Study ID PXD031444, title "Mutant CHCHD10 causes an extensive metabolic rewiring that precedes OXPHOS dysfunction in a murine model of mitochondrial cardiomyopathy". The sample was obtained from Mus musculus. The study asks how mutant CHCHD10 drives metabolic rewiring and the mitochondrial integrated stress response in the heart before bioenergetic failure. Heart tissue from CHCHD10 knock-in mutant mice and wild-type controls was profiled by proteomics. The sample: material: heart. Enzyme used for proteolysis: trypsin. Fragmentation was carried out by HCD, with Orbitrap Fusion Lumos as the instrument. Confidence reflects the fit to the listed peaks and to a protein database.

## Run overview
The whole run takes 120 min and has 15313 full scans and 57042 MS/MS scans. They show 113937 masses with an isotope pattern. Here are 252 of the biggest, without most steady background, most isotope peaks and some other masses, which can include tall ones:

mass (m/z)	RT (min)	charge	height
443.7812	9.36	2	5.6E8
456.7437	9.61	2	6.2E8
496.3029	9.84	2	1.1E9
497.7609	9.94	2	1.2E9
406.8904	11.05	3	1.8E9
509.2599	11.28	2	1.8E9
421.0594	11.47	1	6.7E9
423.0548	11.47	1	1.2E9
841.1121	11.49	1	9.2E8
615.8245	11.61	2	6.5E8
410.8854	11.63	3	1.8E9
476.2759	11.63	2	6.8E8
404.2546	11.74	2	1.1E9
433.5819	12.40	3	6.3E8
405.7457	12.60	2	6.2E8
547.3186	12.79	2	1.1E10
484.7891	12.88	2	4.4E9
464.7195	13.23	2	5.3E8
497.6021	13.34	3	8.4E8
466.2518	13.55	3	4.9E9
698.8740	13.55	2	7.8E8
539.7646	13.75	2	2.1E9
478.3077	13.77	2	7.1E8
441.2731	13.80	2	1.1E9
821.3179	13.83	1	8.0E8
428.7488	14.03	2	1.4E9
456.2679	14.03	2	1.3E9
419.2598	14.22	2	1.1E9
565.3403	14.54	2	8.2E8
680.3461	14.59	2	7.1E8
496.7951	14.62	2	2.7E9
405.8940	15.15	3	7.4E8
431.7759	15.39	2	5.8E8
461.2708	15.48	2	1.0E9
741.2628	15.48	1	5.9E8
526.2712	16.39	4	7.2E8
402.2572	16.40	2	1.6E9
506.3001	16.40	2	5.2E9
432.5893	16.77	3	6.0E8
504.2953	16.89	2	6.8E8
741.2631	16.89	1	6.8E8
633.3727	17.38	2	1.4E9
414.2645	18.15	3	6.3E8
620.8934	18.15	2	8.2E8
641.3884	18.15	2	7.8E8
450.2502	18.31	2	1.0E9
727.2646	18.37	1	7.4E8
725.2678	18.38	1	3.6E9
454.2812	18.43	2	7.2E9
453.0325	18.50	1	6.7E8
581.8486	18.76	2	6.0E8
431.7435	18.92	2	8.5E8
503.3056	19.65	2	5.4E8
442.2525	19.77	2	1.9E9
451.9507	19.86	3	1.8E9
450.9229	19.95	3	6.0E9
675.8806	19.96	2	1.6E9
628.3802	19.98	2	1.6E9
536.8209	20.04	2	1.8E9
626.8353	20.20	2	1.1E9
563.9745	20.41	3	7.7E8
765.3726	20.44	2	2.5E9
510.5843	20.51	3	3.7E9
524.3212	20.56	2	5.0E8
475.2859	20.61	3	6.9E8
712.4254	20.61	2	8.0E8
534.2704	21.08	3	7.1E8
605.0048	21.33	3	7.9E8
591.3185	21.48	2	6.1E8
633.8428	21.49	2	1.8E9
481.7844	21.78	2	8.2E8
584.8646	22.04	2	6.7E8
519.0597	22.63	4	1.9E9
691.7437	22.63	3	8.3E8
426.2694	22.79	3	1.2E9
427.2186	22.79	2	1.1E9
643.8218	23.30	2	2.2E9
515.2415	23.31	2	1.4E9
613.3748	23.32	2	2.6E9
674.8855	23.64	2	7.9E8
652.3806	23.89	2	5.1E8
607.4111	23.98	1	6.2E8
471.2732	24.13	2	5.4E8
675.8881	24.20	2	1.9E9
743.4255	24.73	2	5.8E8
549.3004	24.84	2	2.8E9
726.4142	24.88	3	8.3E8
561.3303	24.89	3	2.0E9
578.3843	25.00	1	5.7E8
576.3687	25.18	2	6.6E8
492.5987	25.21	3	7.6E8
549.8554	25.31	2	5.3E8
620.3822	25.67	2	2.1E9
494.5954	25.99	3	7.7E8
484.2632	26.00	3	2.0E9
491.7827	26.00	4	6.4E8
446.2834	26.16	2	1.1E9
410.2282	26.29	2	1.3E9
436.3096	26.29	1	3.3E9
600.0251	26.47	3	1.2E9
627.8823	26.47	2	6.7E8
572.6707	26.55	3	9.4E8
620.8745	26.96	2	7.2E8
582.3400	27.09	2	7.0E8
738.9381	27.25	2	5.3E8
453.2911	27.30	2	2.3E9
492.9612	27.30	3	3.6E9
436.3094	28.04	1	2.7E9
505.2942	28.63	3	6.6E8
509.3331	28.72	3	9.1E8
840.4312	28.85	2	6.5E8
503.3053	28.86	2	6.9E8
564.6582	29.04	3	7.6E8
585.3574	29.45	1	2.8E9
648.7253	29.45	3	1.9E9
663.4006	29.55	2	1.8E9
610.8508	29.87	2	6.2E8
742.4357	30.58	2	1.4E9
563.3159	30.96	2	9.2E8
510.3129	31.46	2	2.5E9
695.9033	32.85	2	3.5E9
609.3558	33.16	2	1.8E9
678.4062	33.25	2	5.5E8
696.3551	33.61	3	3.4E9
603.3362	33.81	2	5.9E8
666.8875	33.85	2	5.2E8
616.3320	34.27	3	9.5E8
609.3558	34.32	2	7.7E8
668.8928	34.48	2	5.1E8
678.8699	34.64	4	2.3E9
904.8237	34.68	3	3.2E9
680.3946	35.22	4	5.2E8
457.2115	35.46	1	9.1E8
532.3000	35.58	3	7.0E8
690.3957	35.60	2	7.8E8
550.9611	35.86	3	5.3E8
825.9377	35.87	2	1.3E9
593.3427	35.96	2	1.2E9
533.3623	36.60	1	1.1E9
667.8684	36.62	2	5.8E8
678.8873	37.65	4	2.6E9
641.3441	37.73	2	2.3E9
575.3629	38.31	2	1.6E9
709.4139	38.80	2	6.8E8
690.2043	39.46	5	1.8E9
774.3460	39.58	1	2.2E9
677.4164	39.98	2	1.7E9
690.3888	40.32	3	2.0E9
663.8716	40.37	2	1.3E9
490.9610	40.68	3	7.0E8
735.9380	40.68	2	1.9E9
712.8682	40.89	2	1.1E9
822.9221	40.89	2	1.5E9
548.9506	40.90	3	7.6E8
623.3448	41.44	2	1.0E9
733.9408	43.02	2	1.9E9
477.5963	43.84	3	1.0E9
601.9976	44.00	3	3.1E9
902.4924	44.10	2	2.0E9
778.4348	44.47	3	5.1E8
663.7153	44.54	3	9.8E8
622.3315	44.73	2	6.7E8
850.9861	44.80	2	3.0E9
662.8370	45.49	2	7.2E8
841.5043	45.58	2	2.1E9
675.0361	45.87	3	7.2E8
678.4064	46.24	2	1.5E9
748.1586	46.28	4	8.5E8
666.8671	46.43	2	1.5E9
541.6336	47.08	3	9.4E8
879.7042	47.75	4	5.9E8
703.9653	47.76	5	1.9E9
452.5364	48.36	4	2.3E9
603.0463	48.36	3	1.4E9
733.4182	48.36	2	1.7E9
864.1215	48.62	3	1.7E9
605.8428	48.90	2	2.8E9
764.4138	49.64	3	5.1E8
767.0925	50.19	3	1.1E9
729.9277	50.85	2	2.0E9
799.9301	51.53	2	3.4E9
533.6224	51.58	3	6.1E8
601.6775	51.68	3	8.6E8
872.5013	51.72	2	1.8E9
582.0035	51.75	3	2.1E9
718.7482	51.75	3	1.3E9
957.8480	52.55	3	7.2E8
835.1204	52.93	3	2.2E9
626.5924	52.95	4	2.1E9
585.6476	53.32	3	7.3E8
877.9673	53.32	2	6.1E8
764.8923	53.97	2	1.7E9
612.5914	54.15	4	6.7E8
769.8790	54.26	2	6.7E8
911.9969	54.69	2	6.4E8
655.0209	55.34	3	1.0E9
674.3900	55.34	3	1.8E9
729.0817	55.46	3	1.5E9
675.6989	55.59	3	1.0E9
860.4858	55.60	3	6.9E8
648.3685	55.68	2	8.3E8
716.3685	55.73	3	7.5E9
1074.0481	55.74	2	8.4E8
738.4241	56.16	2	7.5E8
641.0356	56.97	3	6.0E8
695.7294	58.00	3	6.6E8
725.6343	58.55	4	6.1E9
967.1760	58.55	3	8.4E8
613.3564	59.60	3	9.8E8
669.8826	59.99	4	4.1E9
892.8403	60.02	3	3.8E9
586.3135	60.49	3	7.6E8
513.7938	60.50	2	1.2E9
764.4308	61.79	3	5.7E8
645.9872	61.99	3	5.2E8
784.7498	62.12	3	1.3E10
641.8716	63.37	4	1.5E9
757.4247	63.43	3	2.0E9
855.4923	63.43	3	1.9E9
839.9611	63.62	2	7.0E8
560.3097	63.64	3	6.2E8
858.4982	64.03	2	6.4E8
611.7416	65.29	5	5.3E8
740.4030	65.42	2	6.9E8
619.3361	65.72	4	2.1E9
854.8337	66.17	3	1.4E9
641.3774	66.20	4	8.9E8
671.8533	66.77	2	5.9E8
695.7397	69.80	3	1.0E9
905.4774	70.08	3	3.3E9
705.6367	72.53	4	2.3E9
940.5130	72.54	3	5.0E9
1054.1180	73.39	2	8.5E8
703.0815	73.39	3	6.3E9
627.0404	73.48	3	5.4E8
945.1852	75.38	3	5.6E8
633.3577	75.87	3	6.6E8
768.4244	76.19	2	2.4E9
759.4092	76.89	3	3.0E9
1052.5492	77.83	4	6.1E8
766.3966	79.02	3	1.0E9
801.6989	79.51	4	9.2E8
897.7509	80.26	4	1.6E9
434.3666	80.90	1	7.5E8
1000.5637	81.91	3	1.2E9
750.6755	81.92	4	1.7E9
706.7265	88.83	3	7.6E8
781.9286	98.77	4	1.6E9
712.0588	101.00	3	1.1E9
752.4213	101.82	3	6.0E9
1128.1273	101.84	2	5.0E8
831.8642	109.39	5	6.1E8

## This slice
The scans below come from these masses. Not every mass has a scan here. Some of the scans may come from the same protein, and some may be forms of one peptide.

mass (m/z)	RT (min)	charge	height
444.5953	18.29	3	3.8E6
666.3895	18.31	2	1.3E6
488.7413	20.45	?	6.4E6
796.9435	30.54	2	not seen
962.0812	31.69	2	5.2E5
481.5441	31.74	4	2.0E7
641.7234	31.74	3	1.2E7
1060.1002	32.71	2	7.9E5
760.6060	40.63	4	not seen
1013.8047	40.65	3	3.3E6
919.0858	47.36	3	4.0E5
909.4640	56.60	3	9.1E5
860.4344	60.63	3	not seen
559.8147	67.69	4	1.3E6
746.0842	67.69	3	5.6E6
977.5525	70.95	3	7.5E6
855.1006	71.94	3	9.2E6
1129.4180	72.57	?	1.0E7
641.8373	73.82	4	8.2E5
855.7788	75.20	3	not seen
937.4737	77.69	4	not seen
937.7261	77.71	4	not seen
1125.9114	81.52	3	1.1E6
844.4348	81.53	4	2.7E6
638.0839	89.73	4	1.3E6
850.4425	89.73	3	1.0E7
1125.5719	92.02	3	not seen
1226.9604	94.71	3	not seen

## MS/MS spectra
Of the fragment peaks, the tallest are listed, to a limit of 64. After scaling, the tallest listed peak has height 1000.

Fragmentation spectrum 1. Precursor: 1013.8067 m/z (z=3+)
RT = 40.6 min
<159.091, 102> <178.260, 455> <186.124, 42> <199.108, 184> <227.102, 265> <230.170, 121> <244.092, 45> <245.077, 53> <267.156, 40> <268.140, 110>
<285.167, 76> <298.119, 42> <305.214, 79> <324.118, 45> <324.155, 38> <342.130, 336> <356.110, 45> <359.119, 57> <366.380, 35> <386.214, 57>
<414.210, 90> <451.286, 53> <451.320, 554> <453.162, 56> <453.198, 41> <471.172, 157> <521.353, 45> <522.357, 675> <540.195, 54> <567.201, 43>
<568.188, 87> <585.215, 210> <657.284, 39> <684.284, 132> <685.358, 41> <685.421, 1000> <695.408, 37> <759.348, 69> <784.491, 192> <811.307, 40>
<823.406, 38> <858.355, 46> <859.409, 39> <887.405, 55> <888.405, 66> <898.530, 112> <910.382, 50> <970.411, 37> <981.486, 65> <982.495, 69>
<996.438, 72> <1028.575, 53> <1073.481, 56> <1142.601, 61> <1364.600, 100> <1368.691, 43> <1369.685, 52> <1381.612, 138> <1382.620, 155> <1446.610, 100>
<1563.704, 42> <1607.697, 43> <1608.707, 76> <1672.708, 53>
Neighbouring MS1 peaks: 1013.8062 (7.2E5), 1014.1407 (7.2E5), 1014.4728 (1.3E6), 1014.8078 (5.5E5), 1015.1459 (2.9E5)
Best hit: QREPTM[Oxidation]QWQEDPEPEDENVYAK[TMTpro]
Confidence: 90%
Competing matches: QREP[Oxidation]TMQWQEDPEPEDENVYAK[TMTpro] (prob. 10%)
The peaks do not settle the modification site.
Marked peaks for the first candidate: [(451.320, "y1"), (522.357, "y2"), (685.421, "y3"), (784.491, "y4"), (898.530, "y5"), (1142.601, "y7"), (1368.691, "y9"), (285.167, "b2"), (414.210, "b3"), (759.348, "b6"), (887.405, "b7"), (1073.481, "b8"), (267.156, "b2-H2O"), (268.140, "b2-NH3"), (823.406, "b7-CH4SO"), (657.284, "b10-NH3²⁺"), (1381.612, "b11-CH4SO"), (386.214, "a3"), (859.409, "a7"), (199.108, "internal-PT"), (227.102, "internal-EP"), (244.092, "internal-EN"), (245.077, "internal-ED"), (324.118, "internal-EDP-H2O"), (324.155, "internal-PEP"), (342.130, "internal-EDP"), (359.119, "internal-DEN"), (453.198, "internal-PEPE"), (471.172, "internal-EDPE"), (585.215, "internal-PEDEN"), (684.284, "internal-PEDENV"), (159.091, "immonium W"), (305.214, "intact tag"), (1369.685, "y9 isotope"), (1382.620, "b11-CH4SO isotope")]

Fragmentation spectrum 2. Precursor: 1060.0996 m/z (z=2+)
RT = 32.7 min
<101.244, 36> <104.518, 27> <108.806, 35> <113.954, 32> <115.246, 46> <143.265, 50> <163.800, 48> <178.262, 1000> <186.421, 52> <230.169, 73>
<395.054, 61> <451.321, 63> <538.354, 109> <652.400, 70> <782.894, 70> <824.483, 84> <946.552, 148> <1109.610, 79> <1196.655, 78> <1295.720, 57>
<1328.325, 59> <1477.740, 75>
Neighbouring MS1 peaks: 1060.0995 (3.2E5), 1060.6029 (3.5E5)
Best hit: IVADK[TMTpro]DYSVTANSK[TMTpro]
Confidence: 99%
Competing matches: none
Marked peaks: [(451.321, "y1"), (538.354, "y2"), (652.400, "y3"), (824.483, "y5"), (946.552, "b6"), (1109.610, "b7"), (1196.655, "b8"), (1295.720, "b9")]

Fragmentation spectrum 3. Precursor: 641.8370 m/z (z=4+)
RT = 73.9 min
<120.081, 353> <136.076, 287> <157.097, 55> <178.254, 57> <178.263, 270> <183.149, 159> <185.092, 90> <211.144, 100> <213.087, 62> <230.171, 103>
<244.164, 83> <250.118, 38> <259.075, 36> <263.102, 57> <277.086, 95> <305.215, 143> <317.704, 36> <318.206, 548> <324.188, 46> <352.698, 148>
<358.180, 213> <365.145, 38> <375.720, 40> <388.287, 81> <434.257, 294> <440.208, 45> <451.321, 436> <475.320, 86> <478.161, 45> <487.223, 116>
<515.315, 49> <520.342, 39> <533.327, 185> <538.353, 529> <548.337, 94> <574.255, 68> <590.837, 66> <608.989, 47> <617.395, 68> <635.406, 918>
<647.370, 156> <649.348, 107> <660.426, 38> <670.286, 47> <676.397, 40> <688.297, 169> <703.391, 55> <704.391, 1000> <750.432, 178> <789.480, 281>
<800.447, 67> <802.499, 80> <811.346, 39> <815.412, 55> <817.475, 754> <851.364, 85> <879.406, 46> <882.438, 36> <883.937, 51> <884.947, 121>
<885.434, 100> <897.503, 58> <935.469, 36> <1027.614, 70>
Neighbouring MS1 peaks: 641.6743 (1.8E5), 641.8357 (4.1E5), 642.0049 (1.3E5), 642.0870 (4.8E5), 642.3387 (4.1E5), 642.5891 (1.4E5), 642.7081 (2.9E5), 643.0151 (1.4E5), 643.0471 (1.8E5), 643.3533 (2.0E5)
Best hit: [TMTpro]-EVNGLPIM[Oxidation]ESNYFDPSK[TMTpro]
Confidence: 99%
Competing matches: none
Marked peaks: [(451.321, "y1"), (538.353, "y2"), (635.406, "y3"), (318.206, "y3²⁺"), (750.432, "y4"), (375.720, "y4²⁺"), (897.503, "y5"), (434.257, "b1"), (533.327, "b2"), (647.370, "b3"), (704.391, "b4"), (817.475, "b5"), (1027.614, "b7"), (520.342, "y2-H2O"), (617.395, "y3-H2O"), (515.315, "b2-H2O"), (800.447, "b5-NH3"), (676.397, "a4"), (789.480, "a5"), (157.097, "internal-PS-CO"), (183.149, "internal-LP-CO"), (185.092, "internal-PS"), (211.144, "internal-LP"), (213.087, "internal-DP"), (259.075, "internal-M[Oxidation]E-H2O"), (263.102, "internal-FD"), (277.086, "internal-M[Oxidation]E"), (358.180, "internal-PIM[Oxidation]"), (365.145, "internal-SNY"), (478.161, "internal-M[Oxidation]ESN"), (487.223, "internal-PIM[Oxidation]E"), (574.255, "internal-PIM[Oxidation]ES"), (688.297, "internal-PIM[Oxidation]ESN"), (120.081, "immonium F"), (136.076, "immonium Y"), (305.215, "intact tag")]

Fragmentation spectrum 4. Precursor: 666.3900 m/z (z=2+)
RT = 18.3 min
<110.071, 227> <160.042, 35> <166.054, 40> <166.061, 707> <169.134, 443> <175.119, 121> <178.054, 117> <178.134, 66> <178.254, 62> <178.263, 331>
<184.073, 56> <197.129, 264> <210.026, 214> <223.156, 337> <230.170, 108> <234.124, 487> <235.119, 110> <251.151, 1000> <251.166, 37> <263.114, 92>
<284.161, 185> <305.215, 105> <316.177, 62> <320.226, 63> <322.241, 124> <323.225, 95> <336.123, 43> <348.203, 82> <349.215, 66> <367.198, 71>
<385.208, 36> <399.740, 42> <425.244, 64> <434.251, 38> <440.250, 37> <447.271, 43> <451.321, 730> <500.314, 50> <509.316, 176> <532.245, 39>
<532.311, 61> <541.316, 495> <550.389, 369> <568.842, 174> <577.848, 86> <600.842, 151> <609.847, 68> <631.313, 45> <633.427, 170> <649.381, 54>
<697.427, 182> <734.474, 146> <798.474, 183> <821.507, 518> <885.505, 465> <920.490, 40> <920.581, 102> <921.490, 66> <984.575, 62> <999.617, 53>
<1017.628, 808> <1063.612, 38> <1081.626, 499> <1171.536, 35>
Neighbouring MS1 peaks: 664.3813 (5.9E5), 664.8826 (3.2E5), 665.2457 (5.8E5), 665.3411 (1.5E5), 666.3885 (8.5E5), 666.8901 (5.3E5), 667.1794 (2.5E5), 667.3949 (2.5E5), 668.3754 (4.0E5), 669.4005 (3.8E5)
Best hit: IHPVSTM[Oxidation]VK[TMTpro]
Confidence: 99%
Competing matches: none
Marked peaks: [(451.321, "y1"), (550.389, "y2"), (697.427, "y3"), (798.474, "y4"), (399.740, "y4²⁺"), (885.505, "y5"), (984.575, "y6"), (1081.626, "y7"), (541.316, "y7²⁺"), (609.847, "y8²⁺"), (251.151, "b2"), (348.203, "b3"), (447.271, "b4"), (633.427, "y3-CH4SO"), (734.474, "y4-CH4SO"), (821.507, "y5-CH4SO"), (434.251, "y5-H2O²⁺"), (920.581, "y6-CH4SO"), (1017.628, "y7-CH4SO"), (1063.612, "y7-H2O"), (509.316, "y7-CH4SO²⁺"), (532.311, "y7-H2O²⁺"), (577.848, "y8-CH4SO²⁺"), (600.842, "y8-H2O²⁺"), (223.156, "a2"), (169.134, "internal-PV-CO"), (197.129, "internal-PV"), (235.119, "internal-HP"), (284.161, "internal-PVS"), (336.123, "internal-STM[Oxidation]"), (385.208, "internal-PVST"), (532.245, "internal-PVSTM[Oxidation]"), (631.313, "internal-PVSTM[Oxidation]V"), (110.071, "immonium H"), (305.215, "intact tag")]

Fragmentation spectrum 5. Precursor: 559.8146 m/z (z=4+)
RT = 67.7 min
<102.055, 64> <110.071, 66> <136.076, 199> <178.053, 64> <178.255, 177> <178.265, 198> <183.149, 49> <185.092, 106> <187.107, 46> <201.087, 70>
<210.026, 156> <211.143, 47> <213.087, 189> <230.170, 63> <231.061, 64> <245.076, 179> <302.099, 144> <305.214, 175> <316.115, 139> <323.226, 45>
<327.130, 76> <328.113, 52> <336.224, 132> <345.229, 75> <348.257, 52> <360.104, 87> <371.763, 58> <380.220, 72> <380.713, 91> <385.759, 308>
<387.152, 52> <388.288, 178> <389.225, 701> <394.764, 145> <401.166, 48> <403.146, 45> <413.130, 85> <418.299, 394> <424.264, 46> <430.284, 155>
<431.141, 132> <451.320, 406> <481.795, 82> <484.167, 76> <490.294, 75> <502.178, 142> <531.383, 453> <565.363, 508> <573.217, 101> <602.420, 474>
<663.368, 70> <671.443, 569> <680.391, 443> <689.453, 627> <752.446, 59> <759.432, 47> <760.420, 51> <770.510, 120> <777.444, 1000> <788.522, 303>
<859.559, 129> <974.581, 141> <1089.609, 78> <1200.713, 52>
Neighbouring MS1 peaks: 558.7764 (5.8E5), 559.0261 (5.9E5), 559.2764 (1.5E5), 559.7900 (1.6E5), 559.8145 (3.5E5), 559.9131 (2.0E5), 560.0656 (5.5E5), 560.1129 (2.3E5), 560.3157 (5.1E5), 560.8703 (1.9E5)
Best hit: [TMTpro]-LIASVADDEAAVPN[Deamidated]NK[TMTpro]
Confidence: 95%
Competing matches: none
Marked peaks: [(451.320, "y1"), (565.363, "y2"), (680.391, "y3"), (777.444, "y4"), (389.225, "y4²⁺"), (418.299, "b1"), (531.383, "b2"), (602.420, "b3"), (689.453, "b4"), (788.522, "b5"), (859.559, "b6"), (974.581, "b7"), (1089.609, "b8"), (663.368, "y3-NH3"), (759.432, "y4-H2O"), (760.420, "y4-NH3"), (380.713, "y4-NH3²⁺"), (671.443, "b4-H2O"), (770.510, "b5-H2O"), (185.092, "internal-PN[Deamidated]-CO"), (187.107, "internal-SV"), (201.087, "internal-EA"), (213.087, "internal-PN[Deamidated]"), (231.061, "internal-DD"), (245.076, "internal-DE"), (302.099, "internal-ADD"), (316.115, "internal-DEA"), (327.130, "internal-PN[Deamidated]N"), (360.104, "internal-DDE"), (387.152, "internal-DEAA"), (401.166, "internal-VADD"), (431.141, "internal-ADDE"), (102.055, "immonium E"), (305.214, "intact tag")]

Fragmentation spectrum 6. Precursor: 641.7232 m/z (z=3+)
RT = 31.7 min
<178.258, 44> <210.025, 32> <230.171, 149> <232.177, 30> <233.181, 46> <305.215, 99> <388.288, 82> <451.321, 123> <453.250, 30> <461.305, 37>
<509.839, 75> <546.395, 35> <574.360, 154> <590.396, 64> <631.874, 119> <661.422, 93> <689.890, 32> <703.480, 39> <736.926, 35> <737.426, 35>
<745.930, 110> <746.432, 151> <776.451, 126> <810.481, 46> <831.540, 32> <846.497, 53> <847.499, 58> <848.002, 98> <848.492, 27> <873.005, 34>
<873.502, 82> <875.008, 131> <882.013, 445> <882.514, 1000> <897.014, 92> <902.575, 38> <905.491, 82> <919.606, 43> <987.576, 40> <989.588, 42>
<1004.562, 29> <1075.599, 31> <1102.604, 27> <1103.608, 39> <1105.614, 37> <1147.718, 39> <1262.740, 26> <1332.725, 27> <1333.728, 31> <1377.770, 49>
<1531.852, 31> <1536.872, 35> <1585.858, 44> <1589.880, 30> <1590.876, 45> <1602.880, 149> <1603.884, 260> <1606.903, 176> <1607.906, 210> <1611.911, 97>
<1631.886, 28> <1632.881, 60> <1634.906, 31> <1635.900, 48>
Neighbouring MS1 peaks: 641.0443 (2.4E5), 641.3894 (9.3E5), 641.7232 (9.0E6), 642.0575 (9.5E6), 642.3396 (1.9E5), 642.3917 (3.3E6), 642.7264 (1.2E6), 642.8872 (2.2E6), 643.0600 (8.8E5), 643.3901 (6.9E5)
Best hit: LK[TMTpro]DDEVAQLRK[TMTpro]
Confidence: 99%
Competing matches: none
Marked peaks: [(451.321, "y1"), (919.606, "y5"), (509.839, "y6²⁺"), (1147.718, "y7"), (574.360, "y7²⁺"), (1262.740, "y8"), (631.874, "y8²⁺"), (1377.770, "y9"), (546.395, "b2"), (661.422, "b3"), (776.451, "b4"), (905.491, "b5"), (453.250, "b5²⁺"), (1004.562, "b6"), (1075.599, "b7"), (736.926, "b10²⁺"), (590.396, "y2-NH3"), (703.480, "y3-NH3"), (831.540, "y4-NH3"), (902.575, "y5-NH3"), (305.215, "intact tag"), (737.426, "b10²⁺ isotope")]

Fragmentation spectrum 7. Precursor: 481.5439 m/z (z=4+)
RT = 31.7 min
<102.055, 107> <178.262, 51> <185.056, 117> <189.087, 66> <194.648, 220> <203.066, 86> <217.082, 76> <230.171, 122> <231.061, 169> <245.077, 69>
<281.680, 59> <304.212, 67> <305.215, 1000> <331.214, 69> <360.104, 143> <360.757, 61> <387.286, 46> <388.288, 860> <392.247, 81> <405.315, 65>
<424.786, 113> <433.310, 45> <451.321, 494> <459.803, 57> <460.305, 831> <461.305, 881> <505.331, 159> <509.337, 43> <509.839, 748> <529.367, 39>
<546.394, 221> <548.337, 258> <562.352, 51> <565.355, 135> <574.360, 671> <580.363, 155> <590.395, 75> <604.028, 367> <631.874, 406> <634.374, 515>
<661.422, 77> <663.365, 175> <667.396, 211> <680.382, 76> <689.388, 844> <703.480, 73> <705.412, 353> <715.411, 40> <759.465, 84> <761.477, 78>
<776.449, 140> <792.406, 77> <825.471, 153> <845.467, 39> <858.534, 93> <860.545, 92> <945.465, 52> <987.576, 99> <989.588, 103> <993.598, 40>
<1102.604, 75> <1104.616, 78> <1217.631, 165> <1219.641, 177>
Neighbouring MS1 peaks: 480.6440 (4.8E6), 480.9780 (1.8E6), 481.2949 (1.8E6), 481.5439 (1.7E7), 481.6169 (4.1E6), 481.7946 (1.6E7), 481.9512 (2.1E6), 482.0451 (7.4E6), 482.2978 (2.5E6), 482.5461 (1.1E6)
Same neutral mass as scan 6, in a different charge state and at about the same time. Recurring here: that scan's b2, b3, b4, y1, y6²⁺, y7²⁺ and y8²⁺.
Best hit: LK[TMTpro]DDEVAQLRK[TMTpro]
Confidence: 99%
Competing matches: none
Marked peaks: [(451.321, "y1"), (304.212, "y2²⁺"), (360.757, "y3²⁺"), (424.786, "y4²⁺"), (460.305, "y5²⁺"), (509.839, "y6²⁺"), (574.360, "y7²⁺"), (631.874, "y8²⁺"), (689.388, "y9²⁺"), (604.028, "y10³⁺"), (546.394, "b2"), (661.422, "b3"), (331.214, "b3²⁺"), (776.449, "b4"), (433.310, "y1-H2O"), (590.395, "y2-NH3"), (703.480, "y3-NH3"), (565.355, "y7-H2O²⁺"), (680.382, "y9-H2O²⁺"), (529.367, "b2-NH3"), (203.066, "internal-DD-CO"), (217.082, "internal-DE-CO"), (231.061, "internal-DD"), (245.077, "internal-DE"), (360.104, "internal-DDE"), (548.337, "internal-K[TMTpro]D"), (663.365, "internal-K[TMTpro]DD"), (792.406, "internal-K[TMTpro]DDE"), (102.055, "immonium E"), (305.215, "intact tag")]

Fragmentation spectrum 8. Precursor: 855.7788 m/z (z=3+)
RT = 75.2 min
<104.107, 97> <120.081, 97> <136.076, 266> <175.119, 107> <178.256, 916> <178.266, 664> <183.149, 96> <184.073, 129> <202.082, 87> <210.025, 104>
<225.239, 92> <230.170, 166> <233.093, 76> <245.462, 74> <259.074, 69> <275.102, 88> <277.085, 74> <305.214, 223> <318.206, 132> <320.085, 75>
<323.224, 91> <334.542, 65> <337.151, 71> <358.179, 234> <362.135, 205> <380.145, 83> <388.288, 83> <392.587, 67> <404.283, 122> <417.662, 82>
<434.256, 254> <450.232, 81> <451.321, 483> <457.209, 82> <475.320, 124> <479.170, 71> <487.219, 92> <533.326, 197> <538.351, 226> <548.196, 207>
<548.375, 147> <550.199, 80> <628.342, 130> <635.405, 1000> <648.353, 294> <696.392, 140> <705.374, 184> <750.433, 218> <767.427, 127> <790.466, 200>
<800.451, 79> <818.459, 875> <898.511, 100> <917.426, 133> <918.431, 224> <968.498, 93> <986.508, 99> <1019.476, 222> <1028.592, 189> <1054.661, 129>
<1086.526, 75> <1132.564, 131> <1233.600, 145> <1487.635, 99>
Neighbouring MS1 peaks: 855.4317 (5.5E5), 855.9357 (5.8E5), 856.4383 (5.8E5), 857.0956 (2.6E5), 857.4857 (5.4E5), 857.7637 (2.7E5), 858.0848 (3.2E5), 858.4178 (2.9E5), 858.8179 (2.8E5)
Compared with scan 3, the neutral mass is about 1.00 Da heavier. Recurring here: scan 3's b1, b2, y1, y2, y3, y3²⁺ and y4. Moved by the same mass: that scan's b3 to 648.353, b4 to 705.374, b5 to 818.459, b7 to 1028.592.
Best hit: [TMTpro]-EVN[Deamidated]GLPIM[Oxidation]ESNYFDPSK[TMTpro]
Confidence: 98%
Competing matches: none
Marked peaks: [(451.321, "y1"), (538.351, "y2"), (635.405, "y3"), (318.206, "y3²⁺"), (750.433, "y4"), (434.256, "b1"), (533.326, "b2"), (648.353, "b3"), (705.374, "b4"), (818.459, "b5"), (1028.592, "b7"), (800.451, "b5-H2O"), (790.466, "a5"), (358.179, "internal-PIM[Oxidation]"), (487.219, "internal-PIM[Oxidation]E"), (120.081, "immonium F"), (136.076, "immonium Y"), (305.214, "intact tag")]

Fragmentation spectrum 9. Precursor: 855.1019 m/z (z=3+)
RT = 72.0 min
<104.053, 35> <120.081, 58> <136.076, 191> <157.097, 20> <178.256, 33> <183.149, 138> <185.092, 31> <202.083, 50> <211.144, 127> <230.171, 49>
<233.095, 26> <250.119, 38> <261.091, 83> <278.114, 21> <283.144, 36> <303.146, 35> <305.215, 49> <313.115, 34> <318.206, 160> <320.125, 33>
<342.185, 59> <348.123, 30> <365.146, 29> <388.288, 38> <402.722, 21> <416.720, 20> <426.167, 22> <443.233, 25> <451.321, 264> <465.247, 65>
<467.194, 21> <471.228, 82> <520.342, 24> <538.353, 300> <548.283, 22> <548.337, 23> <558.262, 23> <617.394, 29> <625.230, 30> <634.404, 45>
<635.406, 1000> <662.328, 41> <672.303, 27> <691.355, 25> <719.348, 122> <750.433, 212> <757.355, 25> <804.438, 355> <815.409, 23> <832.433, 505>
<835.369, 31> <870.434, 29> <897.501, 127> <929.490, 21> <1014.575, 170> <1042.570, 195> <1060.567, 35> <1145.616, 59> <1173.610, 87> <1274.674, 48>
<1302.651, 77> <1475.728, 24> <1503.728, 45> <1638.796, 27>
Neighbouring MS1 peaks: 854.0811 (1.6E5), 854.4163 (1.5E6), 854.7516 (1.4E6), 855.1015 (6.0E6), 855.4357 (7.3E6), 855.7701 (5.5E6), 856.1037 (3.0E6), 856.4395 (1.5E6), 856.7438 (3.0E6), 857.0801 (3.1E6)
Against scan 3, this peptide measures about 1.04 Da lighter. The peaks in common include scan 3's y1, y2, y3, y3²⁺, y4 and y5.
Best hit: YREVNGLPIMESNYFDPSK[TMTpro]
Confidence: 99%
Competing matches: none
Marked peaks: [(451.321, "y1"), (538.353, "y2"), (635.406, "y3"), (318.206, "y3²⁺"), (750.433, "y4"), (897.501, "y5"), (1060.567, "y6"), (548.283, "b4"), (662.328, "b5"), (719.348, "b6"), (832.433, "b7"), (416.720, "b7²⁺"), (929.490, "b8"), (465.247, "b8²⁺"), (1042.570, "b9"), (1173.610, "b10"), (1302.651, "b11"), (1503.728, "b13"), (520.342, "y2-H2O"), (617.394, "y3-H2O"), (303.146, "b2-NH3"), (815.409, "b7-NH3"), (691.355, "a6"), (804.438, "a7"), (1014.575, "a9"), (1145.616, "a10"), (1475.728, "a13"), (157.097, "internal-PS-CO"), (183.149, "internal-LP-CO"), (185.092, "internal-PS"), (202.083, "internal-SN"), (211.144, "internal-LP"), (233.095, "internal-ME-CO"), (250.119, "internal-NY-CO"), (261.091, "internal-ME"), (278.114, "internal-NY"), (342.185, "internal-PIM"), (348.123, "internal-MES"), (365.146, "internal-SNY"), (426.167, "internal-YFD"), (471.228, "internal-PIME"), (558.262, "internal-PIMES"), (672.303, "internal-PIMESN"), (104.053, "immonium M"), (120.081, "immonium F"), (136.076, "immonium Y"), (305.215, "intact tag")]

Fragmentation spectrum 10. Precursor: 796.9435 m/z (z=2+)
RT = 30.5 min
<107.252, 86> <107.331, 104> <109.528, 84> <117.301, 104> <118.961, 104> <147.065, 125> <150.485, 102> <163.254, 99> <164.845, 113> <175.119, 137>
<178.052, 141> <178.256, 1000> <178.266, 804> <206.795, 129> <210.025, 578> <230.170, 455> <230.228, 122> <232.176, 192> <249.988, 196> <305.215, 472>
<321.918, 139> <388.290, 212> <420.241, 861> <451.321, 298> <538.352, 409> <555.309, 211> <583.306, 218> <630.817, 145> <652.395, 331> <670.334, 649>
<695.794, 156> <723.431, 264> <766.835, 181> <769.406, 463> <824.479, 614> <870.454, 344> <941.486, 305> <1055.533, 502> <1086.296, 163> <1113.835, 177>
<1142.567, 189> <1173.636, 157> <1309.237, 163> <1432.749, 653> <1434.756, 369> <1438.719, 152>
Compared with scan 2, the neutral mass is about 526.31 Da lighter. Shared peaks include that scan's y1, y2, y3 and y5. Shifted by that mass: scan 2's b6 to 420.241 (b1 here), b7 to 583.306 (b2 here), b8 to 670.334 (b3 here), b9 to 769.406 (b4 here).
Best hit: [TMTpro]-DYSVTANSK[TMTpro]
Confidence: 99%
Competing matches: none
Marked peaks: [(451.321, "y1"), (538.352, "y2"), (652.395, "y3"), (723.431, "y4"), (824.479, "y5"), (1173.636, "y8"), (420.241, "b1"), (583.306, "b2"), (670.334, "b3"), (769.406, "b4"), (870.454, "b5"), (941.486, "b6"), (1055.533, "b7"), (1142.567, "b8"), (555.309, "a2"), (305.215, "intact tag")]

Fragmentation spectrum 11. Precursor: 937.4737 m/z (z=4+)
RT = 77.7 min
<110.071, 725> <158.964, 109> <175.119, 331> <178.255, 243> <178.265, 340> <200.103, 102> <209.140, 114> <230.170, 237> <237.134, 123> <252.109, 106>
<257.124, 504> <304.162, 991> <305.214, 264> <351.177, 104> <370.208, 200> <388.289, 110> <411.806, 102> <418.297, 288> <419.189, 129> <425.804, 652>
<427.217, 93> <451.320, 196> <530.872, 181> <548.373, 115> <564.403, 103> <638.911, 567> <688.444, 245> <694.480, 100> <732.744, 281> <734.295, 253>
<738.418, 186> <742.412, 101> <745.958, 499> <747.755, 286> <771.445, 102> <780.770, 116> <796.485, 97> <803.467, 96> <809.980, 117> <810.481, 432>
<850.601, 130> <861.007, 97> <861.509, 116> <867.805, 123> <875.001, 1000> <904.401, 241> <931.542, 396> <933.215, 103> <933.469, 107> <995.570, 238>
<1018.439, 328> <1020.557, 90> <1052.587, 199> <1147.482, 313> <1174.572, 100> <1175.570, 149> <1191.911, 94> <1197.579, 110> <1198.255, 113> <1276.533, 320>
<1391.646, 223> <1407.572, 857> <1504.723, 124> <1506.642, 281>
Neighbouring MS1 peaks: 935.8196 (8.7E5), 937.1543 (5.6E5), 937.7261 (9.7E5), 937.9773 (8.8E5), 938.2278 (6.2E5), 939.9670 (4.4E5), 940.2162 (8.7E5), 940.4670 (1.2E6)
Best hit: [TMTpro]-LK[TMTpro]PLTDVDEEIQNHVMEENGIGEEDER
Confidence: 99%
Competing matches: none
Marked peaks: [(175.119, "y1"), (304.162, "y2"), (419.189, "y3"), (734.295, "y6"), (904.401, "y8"), (1018.439, "y9"), (1147.482, "y10"), (1276.533, "y11"), (1407.572, "y12"), (1506.642, "y13"), (418.297, "b1"), (850.601, "b2"), (425.804, "b2²⁺"), (530.872, "b4²⁺"), (638.911, "b6²⁺"), (688.444, "b7²⁺"), (745.958, "b8²⁺"), (810.481, "b9²⁺"), (875.001, "b10²⁺"), (931.542, "b11²⁺"), (995.570, "b12²⁺"), (1052.587, "b13²⁺"), (747.755, "b14³⁺"), (780.770, "b15³⁺"), (933.215, "parent-NH3⁴⁺"), (209.140, "internal-HV-CO"), (237.134, "internal-HV"), (252.109, "internal-NH"), (351.177, "internal-NHV"), (427.217, "internal-PLTD"), (110.071, "immonium H"), (305.214, "intact tag"), (933.469, "parent-NH3⁴⁺ isotope")]

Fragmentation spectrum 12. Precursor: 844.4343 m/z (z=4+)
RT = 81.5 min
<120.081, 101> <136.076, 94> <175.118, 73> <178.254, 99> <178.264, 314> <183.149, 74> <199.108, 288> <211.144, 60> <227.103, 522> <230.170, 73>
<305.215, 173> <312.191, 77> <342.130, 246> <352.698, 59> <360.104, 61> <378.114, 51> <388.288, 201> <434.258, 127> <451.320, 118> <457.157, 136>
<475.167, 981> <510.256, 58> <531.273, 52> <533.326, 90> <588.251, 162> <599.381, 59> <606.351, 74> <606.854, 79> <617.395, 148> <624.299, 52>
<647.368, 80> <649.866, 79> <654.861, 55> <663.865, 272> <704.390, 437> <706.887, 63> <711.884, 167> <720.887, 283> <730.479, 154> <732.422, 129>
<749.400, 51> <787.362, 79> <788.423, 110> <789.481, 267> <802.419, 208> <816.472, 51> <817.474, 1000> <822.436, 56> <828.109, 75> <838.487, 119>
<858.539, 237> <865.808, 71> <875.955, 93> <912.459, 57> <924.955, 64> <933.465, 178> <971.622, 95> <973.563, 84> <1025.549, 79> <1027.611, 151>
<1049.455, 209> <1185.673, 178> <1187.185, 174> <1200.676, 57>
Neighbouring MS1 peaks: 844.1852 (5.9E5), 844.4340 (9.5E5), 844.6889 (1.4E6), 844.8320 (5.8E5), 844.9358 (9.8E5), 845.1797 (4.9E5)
Against scan 3, this peptide measures about 810.39 Da heavier. Recurring here: scan 3's b1, b2, b3, b4, b5 and b7.
Best hit: [TMTpro]-EVNGLPIM[Oxidation]ESNYFDPSK[TMTpro]IQLPEDD
Confidence: 90%
Competing matches: none
Marked peaks: [(378.114, "y3"), (475.167, "y4"), (588.251, "y5"), (434.258, "b1"), (533.326, "b2"), (647.368, "b3"), (704.390, "b4"), (817.474, "b5"), (1027.611, "b7"), (360.104, "y3-H2O"), (457.157, "y4-H2O"), (789.481, "a5"), (342.130, "internal-PED"), (599.381, "internal-PSK[TMTpro]-H2O"), (617.395, "internal-PSK[TMTpro]"), (730.479, "internal-PSK[TMTpro]I"), (732.422, "internal-DPSK[TMTpro]"), (858.539, "internal-PSK[TMTpro]IQ"), (971.622, "internal-PSK[TMTpro]IQL"), (120.081, "immonium F"), (136.076, "immonium Y"), (305.215, "intact tag")]

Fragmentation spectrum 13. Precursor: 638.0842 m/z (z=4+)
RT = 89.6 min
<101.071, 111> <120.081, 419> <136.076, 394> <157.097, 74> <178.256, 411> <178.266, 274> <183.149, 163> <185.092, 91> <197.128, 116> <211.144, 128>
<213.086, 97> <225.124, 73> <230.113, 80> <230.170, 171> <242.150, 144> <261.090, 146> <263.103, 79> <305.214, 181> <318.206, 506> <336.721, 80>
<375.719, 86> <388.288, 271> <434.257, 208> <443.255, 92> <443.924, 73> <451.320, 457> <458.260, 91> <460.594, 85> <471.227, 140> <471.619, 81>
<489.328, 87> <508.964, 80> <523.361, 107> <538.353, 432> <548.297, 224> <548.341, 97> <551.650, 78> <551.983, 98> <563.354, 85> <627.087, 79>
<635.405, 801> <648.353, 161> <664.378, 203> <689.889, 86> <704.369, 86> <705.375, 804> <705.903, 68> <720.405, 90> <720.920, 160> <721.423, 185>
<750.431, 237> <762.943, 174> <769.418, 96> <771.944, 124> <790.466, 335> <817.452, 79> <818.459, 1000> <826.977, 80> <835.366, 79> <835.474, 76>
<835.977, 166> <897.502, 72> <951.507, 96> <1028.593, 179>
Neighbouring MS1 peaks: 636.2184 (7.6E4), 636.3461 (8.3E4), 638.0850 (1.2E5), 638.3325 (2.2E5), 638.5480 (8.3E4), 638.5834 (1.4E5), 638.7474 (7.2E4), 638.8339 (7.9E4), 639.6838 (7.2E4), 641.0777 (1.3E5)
Relative to scan 8, the neutral mass is about 16.01 Da lighter. Recurring here: scan 8's b4, b5, b7, y1, y2, y3, y3²⁺ and y4.
Best hit: [TMTpro]-EVN[Deamidated]GLPIMESNYFDPSK[TMTpro]
Confidence: 98%
Competing matches: none
Marked peaks: [(451.320, "y1"), (538.353, "y2"), (635.405, "y3"), (318.206, "y3²⁺"), (750.431, "y4"), (375.719, "y4²⁺"), (897.502, "y5"), (434.257, "b1"), (648.353, "b3"), (705.375, "b4"), (818.459, "b5"), (1028.593, "b7"), (790.466, "a5"), (157.097, "internal-PS-CO"), (183.149, "internal-LP-CO"), (185.092, "internal-PS"), (211.144, "internal-LP"), (213.086, "internal-DP"), (261.090, "internal-ME"), (263.103, "internal-FD"), (471.227, "internal-PIME"), (120.081, "immonium F"), (136.076, "immonium Y"), (305.214, "intact tag")]

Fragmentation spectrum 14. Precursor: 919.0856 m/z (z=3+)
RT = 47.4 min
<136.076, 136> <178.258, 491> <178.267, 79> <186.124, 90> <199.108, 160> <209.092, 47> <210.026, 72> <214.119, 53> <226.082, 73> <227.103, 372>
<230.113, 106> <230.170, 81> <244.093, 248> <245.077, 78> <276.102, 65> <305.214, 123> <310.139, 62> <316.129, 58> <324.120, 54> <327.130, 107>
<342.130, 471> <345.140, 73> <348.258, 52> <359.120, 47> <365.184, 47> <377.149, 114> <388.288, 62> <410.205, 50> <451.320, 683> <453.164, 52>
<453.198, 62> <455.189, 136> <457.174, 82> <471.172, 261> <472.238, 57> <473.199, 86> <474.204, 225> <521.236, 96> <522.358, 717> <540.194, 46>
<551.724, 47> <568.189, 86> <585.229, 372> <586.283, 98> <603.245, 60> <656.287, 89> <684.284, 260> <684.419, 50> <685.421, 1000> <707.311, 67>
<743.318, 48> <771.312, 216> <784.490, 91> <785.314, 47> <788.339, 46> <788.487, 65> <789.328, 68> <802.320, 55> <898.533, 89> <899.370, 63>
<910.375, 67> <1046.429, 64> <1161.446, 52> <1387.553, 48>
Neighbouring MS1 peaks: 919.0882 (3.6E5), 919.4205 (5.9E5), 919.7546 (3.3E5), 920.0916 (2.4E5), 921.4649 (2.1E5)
Compared with scan 1, the neutral mass is about 284.16 Da lighter. The peaks in common include scan 1's y1, y2, y3, y4 and y5. Shifted by that mass: scan 1's b7 to 603.245 (b5 here), b8 to 789.328 (b6 here).
Best hit: EPTM[Oxidation]QWQEDPEPEDENVYAK[TMTpro]
Confidence: 98%
Competing matches: none
Marked peaks: [(451.320, "y1"), (522.358, "y2"), (685.421, "y3"), (784.490, "y4"), (898.533, "y5"), (227.103, "b2"), (603.245, "b5"), (789.328, "b6"), (1046.429, "b8"), (1161.446, "b9"), (1387.553, "b11"), (209.092, "b2-H2O"), (310.139, "b3-H2O"), (457.174, "b4-H2O"), (585.229, "b5-H2O"), (771.312, "b6-H2O"), (899.370, "b7-H2O"), (199.108, "a2"), (186.124, "internal-NV-CO"), (214.119, "internal-NV"), (226.082, "internal-EN-H2O"), (244.093, "internal-EN"), (245.077, "internal-ED"), (276.102, "internal-M[Oxidation]Q"), (324.120, "internal-EDP-H2O"), (342.130, "internal-EDP"), (359.120, "internal-DEN"), (377.149, "internal-TM[Oxidation]Q"), (453.198, "internal-PEPE"), (471.172, "internal-EDPE"), (474.204, "internal-PTM[Oxidation]Q"), (684.284, "internal-PEDENV"), (788.339, "internal-PTM[Oxidation]QWQ"), (136.076, "immonium Y"), (305.214, "intact tag")]

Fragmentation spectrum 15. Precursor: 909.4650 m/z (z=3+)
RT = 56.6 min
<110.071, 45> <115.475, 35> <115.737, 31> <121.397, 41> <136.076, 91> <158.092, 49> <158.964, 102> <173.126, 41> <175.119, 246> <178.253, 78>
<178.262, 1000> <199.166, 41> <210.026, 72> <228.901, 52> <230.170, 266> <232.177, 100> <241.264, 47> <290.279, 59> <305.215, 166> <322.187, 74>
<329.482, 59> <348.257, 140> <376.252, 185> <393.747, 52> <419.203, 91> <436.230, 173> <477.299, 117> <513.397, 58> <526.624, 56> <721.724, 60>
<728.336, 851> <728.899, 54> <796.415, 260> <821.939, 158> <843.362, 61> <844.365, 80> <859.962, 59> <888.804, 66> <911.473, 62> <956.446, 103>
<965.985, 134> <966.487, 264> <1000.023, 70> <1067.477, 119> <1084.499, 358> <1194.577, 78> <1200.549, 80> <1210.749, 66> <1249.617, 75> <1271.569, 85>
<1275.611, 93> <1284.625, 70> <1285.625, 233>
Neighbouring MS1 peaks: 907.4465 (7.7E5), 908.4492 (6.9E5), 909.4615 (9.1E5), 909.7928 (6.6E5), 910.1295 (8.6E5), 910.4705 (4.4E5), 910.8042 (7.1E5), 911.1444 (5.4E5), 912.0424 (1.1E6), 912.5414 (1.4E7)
Best hit: [TMTpro]-ATGFDGGNK[TMTpro]ADQLDYENFR
Confidence: 99%
Competing matches: none
Marked peaks: [(175.119, "y1"), (322.187, "y2"), (436.230, "y3"), (728.336, "y5"), (843.362, "y6"), (956.446, "y7"), (1084.499, "y8"), (965.985, "y14²⁺"), (376.252, "b1"), (477.299, "b2"), (796.415, "b5"), (728.899, "b9²⁺"), (821.939, "b11²⁺"), (1000.023, "b14²⁺"), (158.092, "y1-NH3"), (419.203, "y3-NH3"), (1067.477, "y8-NH3"), (1194.577, "b17-NH3²⁺"), (348.257, "a1"), (136.076, "immonium Y"), (305.215, "intact tag"), (966.487, "y14²⁺ isotope")]

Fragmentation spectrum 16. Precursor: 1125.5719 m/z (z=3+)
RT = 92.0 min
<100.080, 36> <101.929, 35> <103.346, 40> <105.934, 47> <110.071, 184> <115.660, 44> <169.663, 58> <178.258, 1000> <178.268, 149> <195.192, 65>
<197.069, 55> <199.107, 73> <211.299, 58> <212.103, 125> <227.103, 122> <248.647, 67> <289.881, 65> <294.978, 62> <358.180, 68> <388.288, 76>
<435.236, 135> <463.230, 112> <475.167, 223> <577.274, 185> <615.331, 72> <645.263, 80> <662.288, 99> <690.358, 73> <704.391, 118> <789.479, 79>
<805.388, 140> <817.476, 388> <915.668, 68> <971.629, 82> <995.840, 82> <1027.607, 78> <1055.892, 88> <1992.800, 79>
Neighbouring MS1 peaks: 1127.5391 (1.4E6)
Same neutral mass as scan 12, at another charge, but 11 min later. The peaks in common include that scan's b4, b5, b7 and y4.
Best hit: [TMTpro]-EVNGLPIM[Oxidation]ESNYFDPSK[TMTpro]IQLPEDD
Confidence: 60%
Competing matches: none
Marked peaks: [(475.167, "y4"), (704.391, "b4"), (817.476, "b5"), (1027.607, "b7"), (789.479, "a5")]

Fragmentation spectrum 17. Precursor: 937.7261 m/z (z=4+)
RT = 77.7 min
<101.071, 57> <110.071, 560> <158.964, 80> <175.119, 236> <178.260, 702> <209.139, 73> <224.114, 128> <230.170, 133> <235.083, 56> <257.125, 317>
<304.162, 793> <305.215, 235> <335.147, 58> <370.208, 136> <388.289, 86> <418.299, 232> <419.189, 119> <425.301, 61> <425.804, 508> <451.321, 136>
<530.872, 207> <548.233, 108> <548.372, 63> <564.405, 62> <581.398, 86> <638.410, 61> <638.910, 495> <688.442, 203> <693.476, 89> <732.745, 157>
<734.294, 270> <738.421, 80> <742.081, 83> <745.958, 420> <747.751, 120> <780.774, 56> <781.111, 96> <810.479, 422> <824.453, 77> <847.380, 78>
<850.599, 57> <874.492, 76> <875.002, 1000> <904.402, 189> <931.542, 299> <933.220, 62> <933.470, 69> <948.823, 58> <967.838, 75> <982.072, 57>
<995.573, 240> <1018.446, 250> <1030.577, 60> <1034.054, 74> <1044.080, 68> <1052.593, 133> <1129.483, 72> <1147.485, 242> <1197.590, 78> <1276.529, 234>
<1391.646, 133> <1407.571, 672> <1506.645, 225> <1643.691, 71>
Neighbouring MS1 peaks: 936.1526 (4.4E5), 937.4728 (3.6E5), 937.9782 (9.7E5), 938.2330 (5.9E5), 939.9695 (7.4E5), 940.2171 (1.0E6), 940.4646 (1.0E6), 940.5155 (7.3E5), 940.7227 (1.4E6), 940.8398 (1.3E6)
Best hit: [TMTpro]-LK[TMTpro]PLTDVDEEIQNHVMEENGIGEEDER isolated at M+1
Confidence: 99%
Competing matches: none
Marked peaks: [(175.119, "y1"), (304.162, "y2"), (419.189, "y3"), (548.233, "y4"), (734.294, "y6"), (847.380, "y7"), (904.402, "y8"), (1018.446, "y9"), (1147.485, "y10"), (1276.529, "y11"), (1407.571, "y12"), (1506.645, "y13"), (1643.691, "y14"), (418.299, "b1"), (850.599, "b2"), (425.804, "b2²⁺"), (530.872, "b4²⁺"), (581.398, "b5²⁺"), (638.910, "b6²⁺"), (688.442, "b7²⁺"), (745.958, "b8²⁺"), (810.479, "b9²⁺"), (875.002, "b10²⁺"), (931.542, "b11²⁺"), (995.573, "b12²⁺"), (1052.593, "b13²⁺"), (747.751, "b14³⁺"), (780.774, "b15³⁺"), (824.453, "b16³⁺"), (1129.483, "y10-H2O"), (1044.080, "b13-NH3²⁺"), (933.220, "parent-NH3⁴⁺"), (101.071, "immonium Q"), (110.071, "immonium H"), (305.215, "intact tag"), (781.111, "b15³⁺ isotope"), (933.470, "parent-NH3⁴⁺ isotope")]

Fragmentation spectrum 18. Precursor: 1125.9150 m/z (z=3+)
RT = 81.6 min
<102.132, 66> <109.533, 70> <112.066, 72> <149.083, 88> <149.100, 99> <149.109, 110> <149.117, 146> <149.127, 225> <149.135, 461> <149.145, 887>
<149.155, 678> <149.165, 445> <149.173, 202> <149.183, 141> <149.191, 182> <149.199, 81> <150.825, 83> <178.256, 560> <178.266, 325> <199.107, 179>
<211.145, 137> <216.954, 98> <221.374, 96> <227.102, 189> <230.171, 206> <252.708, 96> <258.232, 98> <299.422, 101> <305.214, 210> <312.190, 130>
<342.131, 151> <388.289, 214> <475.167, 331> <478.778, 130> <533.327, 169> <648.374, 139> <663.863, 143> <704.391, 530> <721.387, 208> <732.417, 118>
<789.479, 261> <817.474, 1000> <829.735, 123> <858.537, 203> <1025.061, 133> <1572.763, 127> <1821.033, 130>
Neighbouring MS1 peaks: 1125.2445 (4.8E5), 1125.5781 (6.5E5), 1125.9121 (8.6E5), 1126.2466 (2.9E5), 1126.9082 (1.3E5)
Best hit: [TMTpro]-EVNGLPIM[Oxidation]ESNYFDPSK[TMTpro]IQLPEDD isolated at M+1
Confidence: 50%
Competing matches: none
Marked peaks: [(475.167, "y4"), (533.327, "b2"), (704.391, "b4"), (817.474, "b5"), (789.479, "a5"), (305.214, "intact tag")]

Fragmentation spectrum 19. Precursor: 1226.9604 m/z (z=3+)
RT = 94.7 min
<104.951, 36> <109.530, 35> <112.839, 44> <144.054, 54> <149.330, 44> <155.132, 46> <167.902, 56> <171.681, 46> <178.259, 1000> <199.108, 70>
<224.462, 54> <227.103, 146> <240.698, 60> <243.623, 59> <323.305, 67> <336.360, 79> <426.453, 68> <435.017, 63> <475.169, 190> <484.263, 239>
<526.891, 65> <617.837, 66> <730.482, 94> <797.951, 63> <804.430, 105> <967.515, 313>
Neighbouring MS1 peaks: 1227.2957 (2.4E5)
Best hit: [TMTpro]-YREVN[Deamidated]GLPIMESNYFDPSK[TMTpro]IQLPEDD
Confidence: 60%
Competing matches: none
Marked peaks: [(475.169, "y4"), (967.515, "b5"), (484.263, "b5²⁺"), (617.837, "b8²⁺"), (804.430, "b11²⁺"), (730.482, "internal-PSK[TMTpro]I")]

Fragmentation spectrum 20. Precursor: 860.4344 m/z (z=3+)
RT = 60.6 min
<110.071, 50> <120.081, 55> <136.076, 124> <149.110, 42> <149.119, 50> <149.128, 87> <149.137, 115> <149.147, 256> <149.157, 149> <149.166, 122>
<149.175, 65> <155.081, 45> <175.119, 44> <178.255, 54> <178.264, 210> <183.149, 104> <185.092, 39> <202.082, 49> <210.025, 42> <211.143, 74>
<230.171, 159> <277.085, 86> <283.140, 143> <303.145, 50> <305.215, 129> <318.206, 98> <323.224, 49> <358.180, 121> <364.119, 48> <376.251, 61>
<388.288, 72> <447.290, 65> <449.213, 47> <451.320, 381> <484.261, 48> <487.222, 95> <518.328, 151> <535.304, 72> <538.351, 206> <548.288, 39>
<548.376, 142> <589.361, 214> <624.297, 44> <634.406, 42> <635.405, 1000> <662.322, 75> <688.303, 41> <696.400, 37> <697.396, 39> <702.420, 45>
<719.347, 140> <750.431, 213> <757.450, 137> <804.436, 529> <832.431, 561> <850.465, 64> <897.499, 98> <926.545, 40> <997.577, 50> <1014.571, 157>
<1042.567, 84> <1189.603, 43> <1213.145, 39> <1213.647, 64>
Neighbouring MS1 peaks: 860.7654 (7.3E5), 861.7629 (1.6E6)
Compared with scan 3, this peptide measures about 14.96 Da heavier. Shared peaks include that scan's y1, y2, y3, y3²⁺, y4 and y5. Shifted by that mass: scan 3's b1 to 449.213 (b3 here), b3 to 662.322 (b5 here), b4 to 719.347 (b6 here), b5 to 832.431 (b7 here), b7 to 1042.567 (b9 here).
Best hit: YREVNGLPIM[Oxidation]ESNYFDPSK[TMTpro]
Confidence: 98%
Competing matches: none
Marked peaks: [(451.320, "y1"), (538.351, "y2"), (635.405, "y3"), (318.206, "y3²⁺"), (750.431, "y4"), (897.499, "y5"), (449.213, "b3"), (662.322, "b5"), (719.347, "b6"), (832.431, "b7"), (1042.567, "b9"), (1189.603, "b10"), (303.145, "b2-NH3"), (804.436, "a7"), (1014.571, "a9"), (183.149, "internal-LP-CO"), (185.092, "internal-PS"), (202.082, "internal-SN"), (211.143, "internal-LP"), (277.085, "internal-M[Oxidation]E"), (358.180, "internal-PIM[Oxidation]"), (364.119, "internal-M[Oxidation]ES"), (487.222, "internal-PIM[Oxidation]E"), (120.081, "immonium F"), (136.076, "immonium Y"), (305.215, "intact tag")]

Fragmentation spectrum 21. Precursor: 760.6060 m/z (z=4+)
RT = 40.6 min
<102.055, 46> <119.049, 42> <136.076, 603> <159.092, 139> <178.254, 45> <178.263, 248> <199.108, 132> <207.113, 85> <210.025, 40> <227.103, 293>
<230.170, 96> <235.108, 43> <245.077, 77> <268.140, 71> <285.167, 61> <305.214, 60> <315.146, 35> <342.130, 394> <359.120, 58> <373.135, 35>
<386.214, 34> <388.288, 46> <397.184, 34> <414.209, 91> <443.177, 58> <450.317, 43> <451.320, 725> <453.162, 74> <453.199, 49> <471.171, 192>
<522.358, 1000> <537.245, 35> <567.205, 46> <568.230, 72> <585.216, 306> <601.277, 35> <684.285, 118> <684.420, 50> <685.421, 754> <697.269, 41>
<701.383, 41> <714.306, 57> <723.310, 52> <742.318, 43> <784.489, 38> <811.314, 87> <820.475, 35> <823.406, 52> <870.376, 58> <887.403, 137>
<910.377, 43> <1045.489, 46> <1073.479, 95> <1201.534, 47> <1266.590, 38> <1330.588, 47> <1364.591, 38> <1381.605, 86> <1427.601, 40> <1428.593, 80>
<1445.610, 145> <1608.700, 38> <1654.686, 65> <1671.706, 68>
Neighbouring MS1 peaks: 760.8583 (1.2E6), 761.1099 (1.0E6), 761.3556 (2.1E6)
The same neutral mass as scan 1, in a different charge state and at about the same time. The peaks in common include that scan's b2, b3, b7, b8, y1, y2, y3 and y4.
Best hit: QREPTM[Oxidation]QWQEDPEPEDENVYAK[TMTpro]
Confidence: 80%
Competing matches: QREP[Oxidation]TMQWQEDPEPEDENVYAK[TMTpro] (prob. 20%)
The peaks do not settle the modification site.
Marked peaks for the first candidate: [(451.320, "y1"), (522.358, "y2"), (685.421, "y3"), (784.489, "y4"), (285.167, "b2"), (414.209, "b3"), (887.403, "b7"), (1073.479, "b8"), (537.245, "b8²⁺"), (1201.534, "b9"), (601.277, "b9²⁺"), (1330.588, "b10"), (1445.610, "b11"), (723.310, "b11²⁺"), (1671.706, "b13"), (268.140, "b2-NH3"), (397.184, "b3-NH3"), (742.318, "b6-NH3"), (823.406, "b7-CH4SO"), (870.376, "b7-NH3"), (1266.590, "b10-CH4SO"), (1381.605, "b11-CH4SO"), (1427.601, "b11-H2O"), (1428.593, "b11-NH3"), (714.306, "b11-H2O²⁺"), (1654.686, "b13-NH3"), (386.214, "a3"), (1045.489, "a8"), (199.108, "internal-PT"), (207.113, "internal-YA-CO"), (227.103, "internal-EP"), (235.108, "internal-YA"), (245.077, "internal-ED"), (315.146, "internal-QW"), (342.130, "internal-EDP"), (359.120, "internal-DEN"), (373.135, "internal-QED"), (453.199, "internal-PEPE"), (471.171, "internal-EDPE"), (585.216, "internal-PEDEN"), (684.285, "internal-PEDENV"), (697.269, "internal-PEPEDE"), (102.055, "immonium E"), (136.076, "immonium Y"), (159.092, "immonium W"), (305.214, "intact tag")]

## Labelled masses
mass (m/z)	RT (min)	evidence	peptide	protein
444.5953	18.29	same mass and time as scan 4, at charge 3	IHPVSTM[Oxidation]VK[TMTpro]	Ldhb
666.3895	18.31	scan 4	IHPVSTM[Oxidation]VK[TMTpro]	Ldhb
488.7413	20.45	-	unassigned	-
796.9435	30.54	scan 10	[TMTpro]-DYSVTANSK[TMTpro]	Ldhb
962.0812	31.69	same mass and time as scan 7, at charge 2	LK[TMTpro]DDEVAQLRK[TMTpro]	Ldhb
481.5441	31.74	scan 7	LK[TMTpro]DDEVAQLRK[TMTpro]	Ldhb
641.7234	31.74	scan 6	LK[TMTpro]DDEVAQLRK[TMTpro]	Ldhb
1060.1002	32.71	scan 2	IVADK[TMTpro]DYSVTANSK[TMTpro]	Ldhb
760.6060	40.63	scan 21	QREPTM[Oxidation]QWQEDPEPEDENVYAK[TMTpro] (site uncertain)	Ndufb11
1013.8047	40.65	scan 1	QREPTM[Oxidation]QWQEDPEPEDENVYAK[TMTpro] (site uncertain)	Ndufb11
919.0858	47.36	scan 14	EPTM[Oxidation]QWQEDPEPEDENVYAK[TMTpro]	Ndufb11
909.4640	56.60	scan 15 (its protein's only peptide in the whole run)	[TMTpro]-ATGFDGGNK[TMTpro]ADQLDYENFR	Thoc2 (rests on one peptide)
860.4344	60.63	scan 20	YREVNGLPIM[Oxidation]ESNYFDPSK[TMTpro]	Ndufb11
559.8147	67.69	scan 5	[TMTpro]-LIASVADDEAAVPN[Deamidated]NK[TMTpro]	Ldhb
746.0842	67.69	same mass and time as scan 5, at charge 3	[TMTpro]-LIASVADDEAAVPN[Deamidated]NK[TMTpro]	Ldhb
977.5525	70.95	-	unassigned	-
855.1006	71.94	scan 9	YREVNGLPIMESNYFDPSK[TMTpro]	Ndufb11
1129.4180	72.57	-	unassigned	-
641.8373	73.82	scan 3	[TMTpro]-EVNGLPIM[Oxidation]ESNYFDPSK[TMTpro]	Ndufb11
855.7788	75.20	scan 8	[TMTpro]-EVN[Deamidated]GLPIM[Oxidation]ESNYFDPSK[TMTpro]	Ndufb11
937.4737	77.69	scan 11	[TMTpro]-LK[TMTpro]PLTDVDEEIQNHVMEENGIGEEDER	Psme4
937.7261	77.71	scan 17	[TMTpro]-LK[TMTpro]PLTDVDEEIQNHVMEENGIGEEDER isolated at M+1	Psme4
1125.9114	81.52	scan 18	[TMTpro]-EVNGLPIM[Oxidation]ESNYFDPSK[TMTpro]IQLPEDD isolated at M+1 (only a guess)	Ndufb11, if the peptide is right
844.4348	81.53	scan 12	[TMTpro]-EVNGLPIM[Oxidation]ESNYFDPSK[TMTpro]IQLPEDD	Ndufb11
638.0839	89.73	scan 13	[TMTpro]-EVN[Deamidated]GLPIMESNYFDPSK[TMTpro]	Ndufb11
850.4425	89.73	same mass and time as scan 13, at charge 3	[TMTpro]-EVN[Deamidated]GLPIMESNYFDPSK[TMTpro]	Ndufb11
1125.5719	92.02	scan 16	[TMTpro]-EVNGLPIM[Oxidation]ESNYFDPSK[TMTpro]IQLPEDD (uncertain)	Ndufb11, if the peptide is right
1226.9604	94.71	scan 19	[TMTpro]-YREVN[Deamidated]GLPIMESNYFDPSK[TMTpro]IQLPEDD (uncertain)	Ndufb11, if the peptide is right

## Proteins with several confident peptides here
- Scans 1, 3, 8, 9, 12, 13, 14, 20 and 21: 5 peptides of NADH dehydrogenase [ubiquinone] 1 beta subcomplex subunit 11, mitochondrial (Ndufb11, O09111). These scans cover residues 46-67 and 126-151 of its 151 residues. Scans 16, 18 and 19 may belong here too.
- Scans 2, 4, 5, 6, 7 and 10: 5 peptides of L-lactate dehydrogenase B chain (Ldhb, P16125). These scans cover residues 8-23, 78-91, 271-279 and 309-319 of its 334 residues.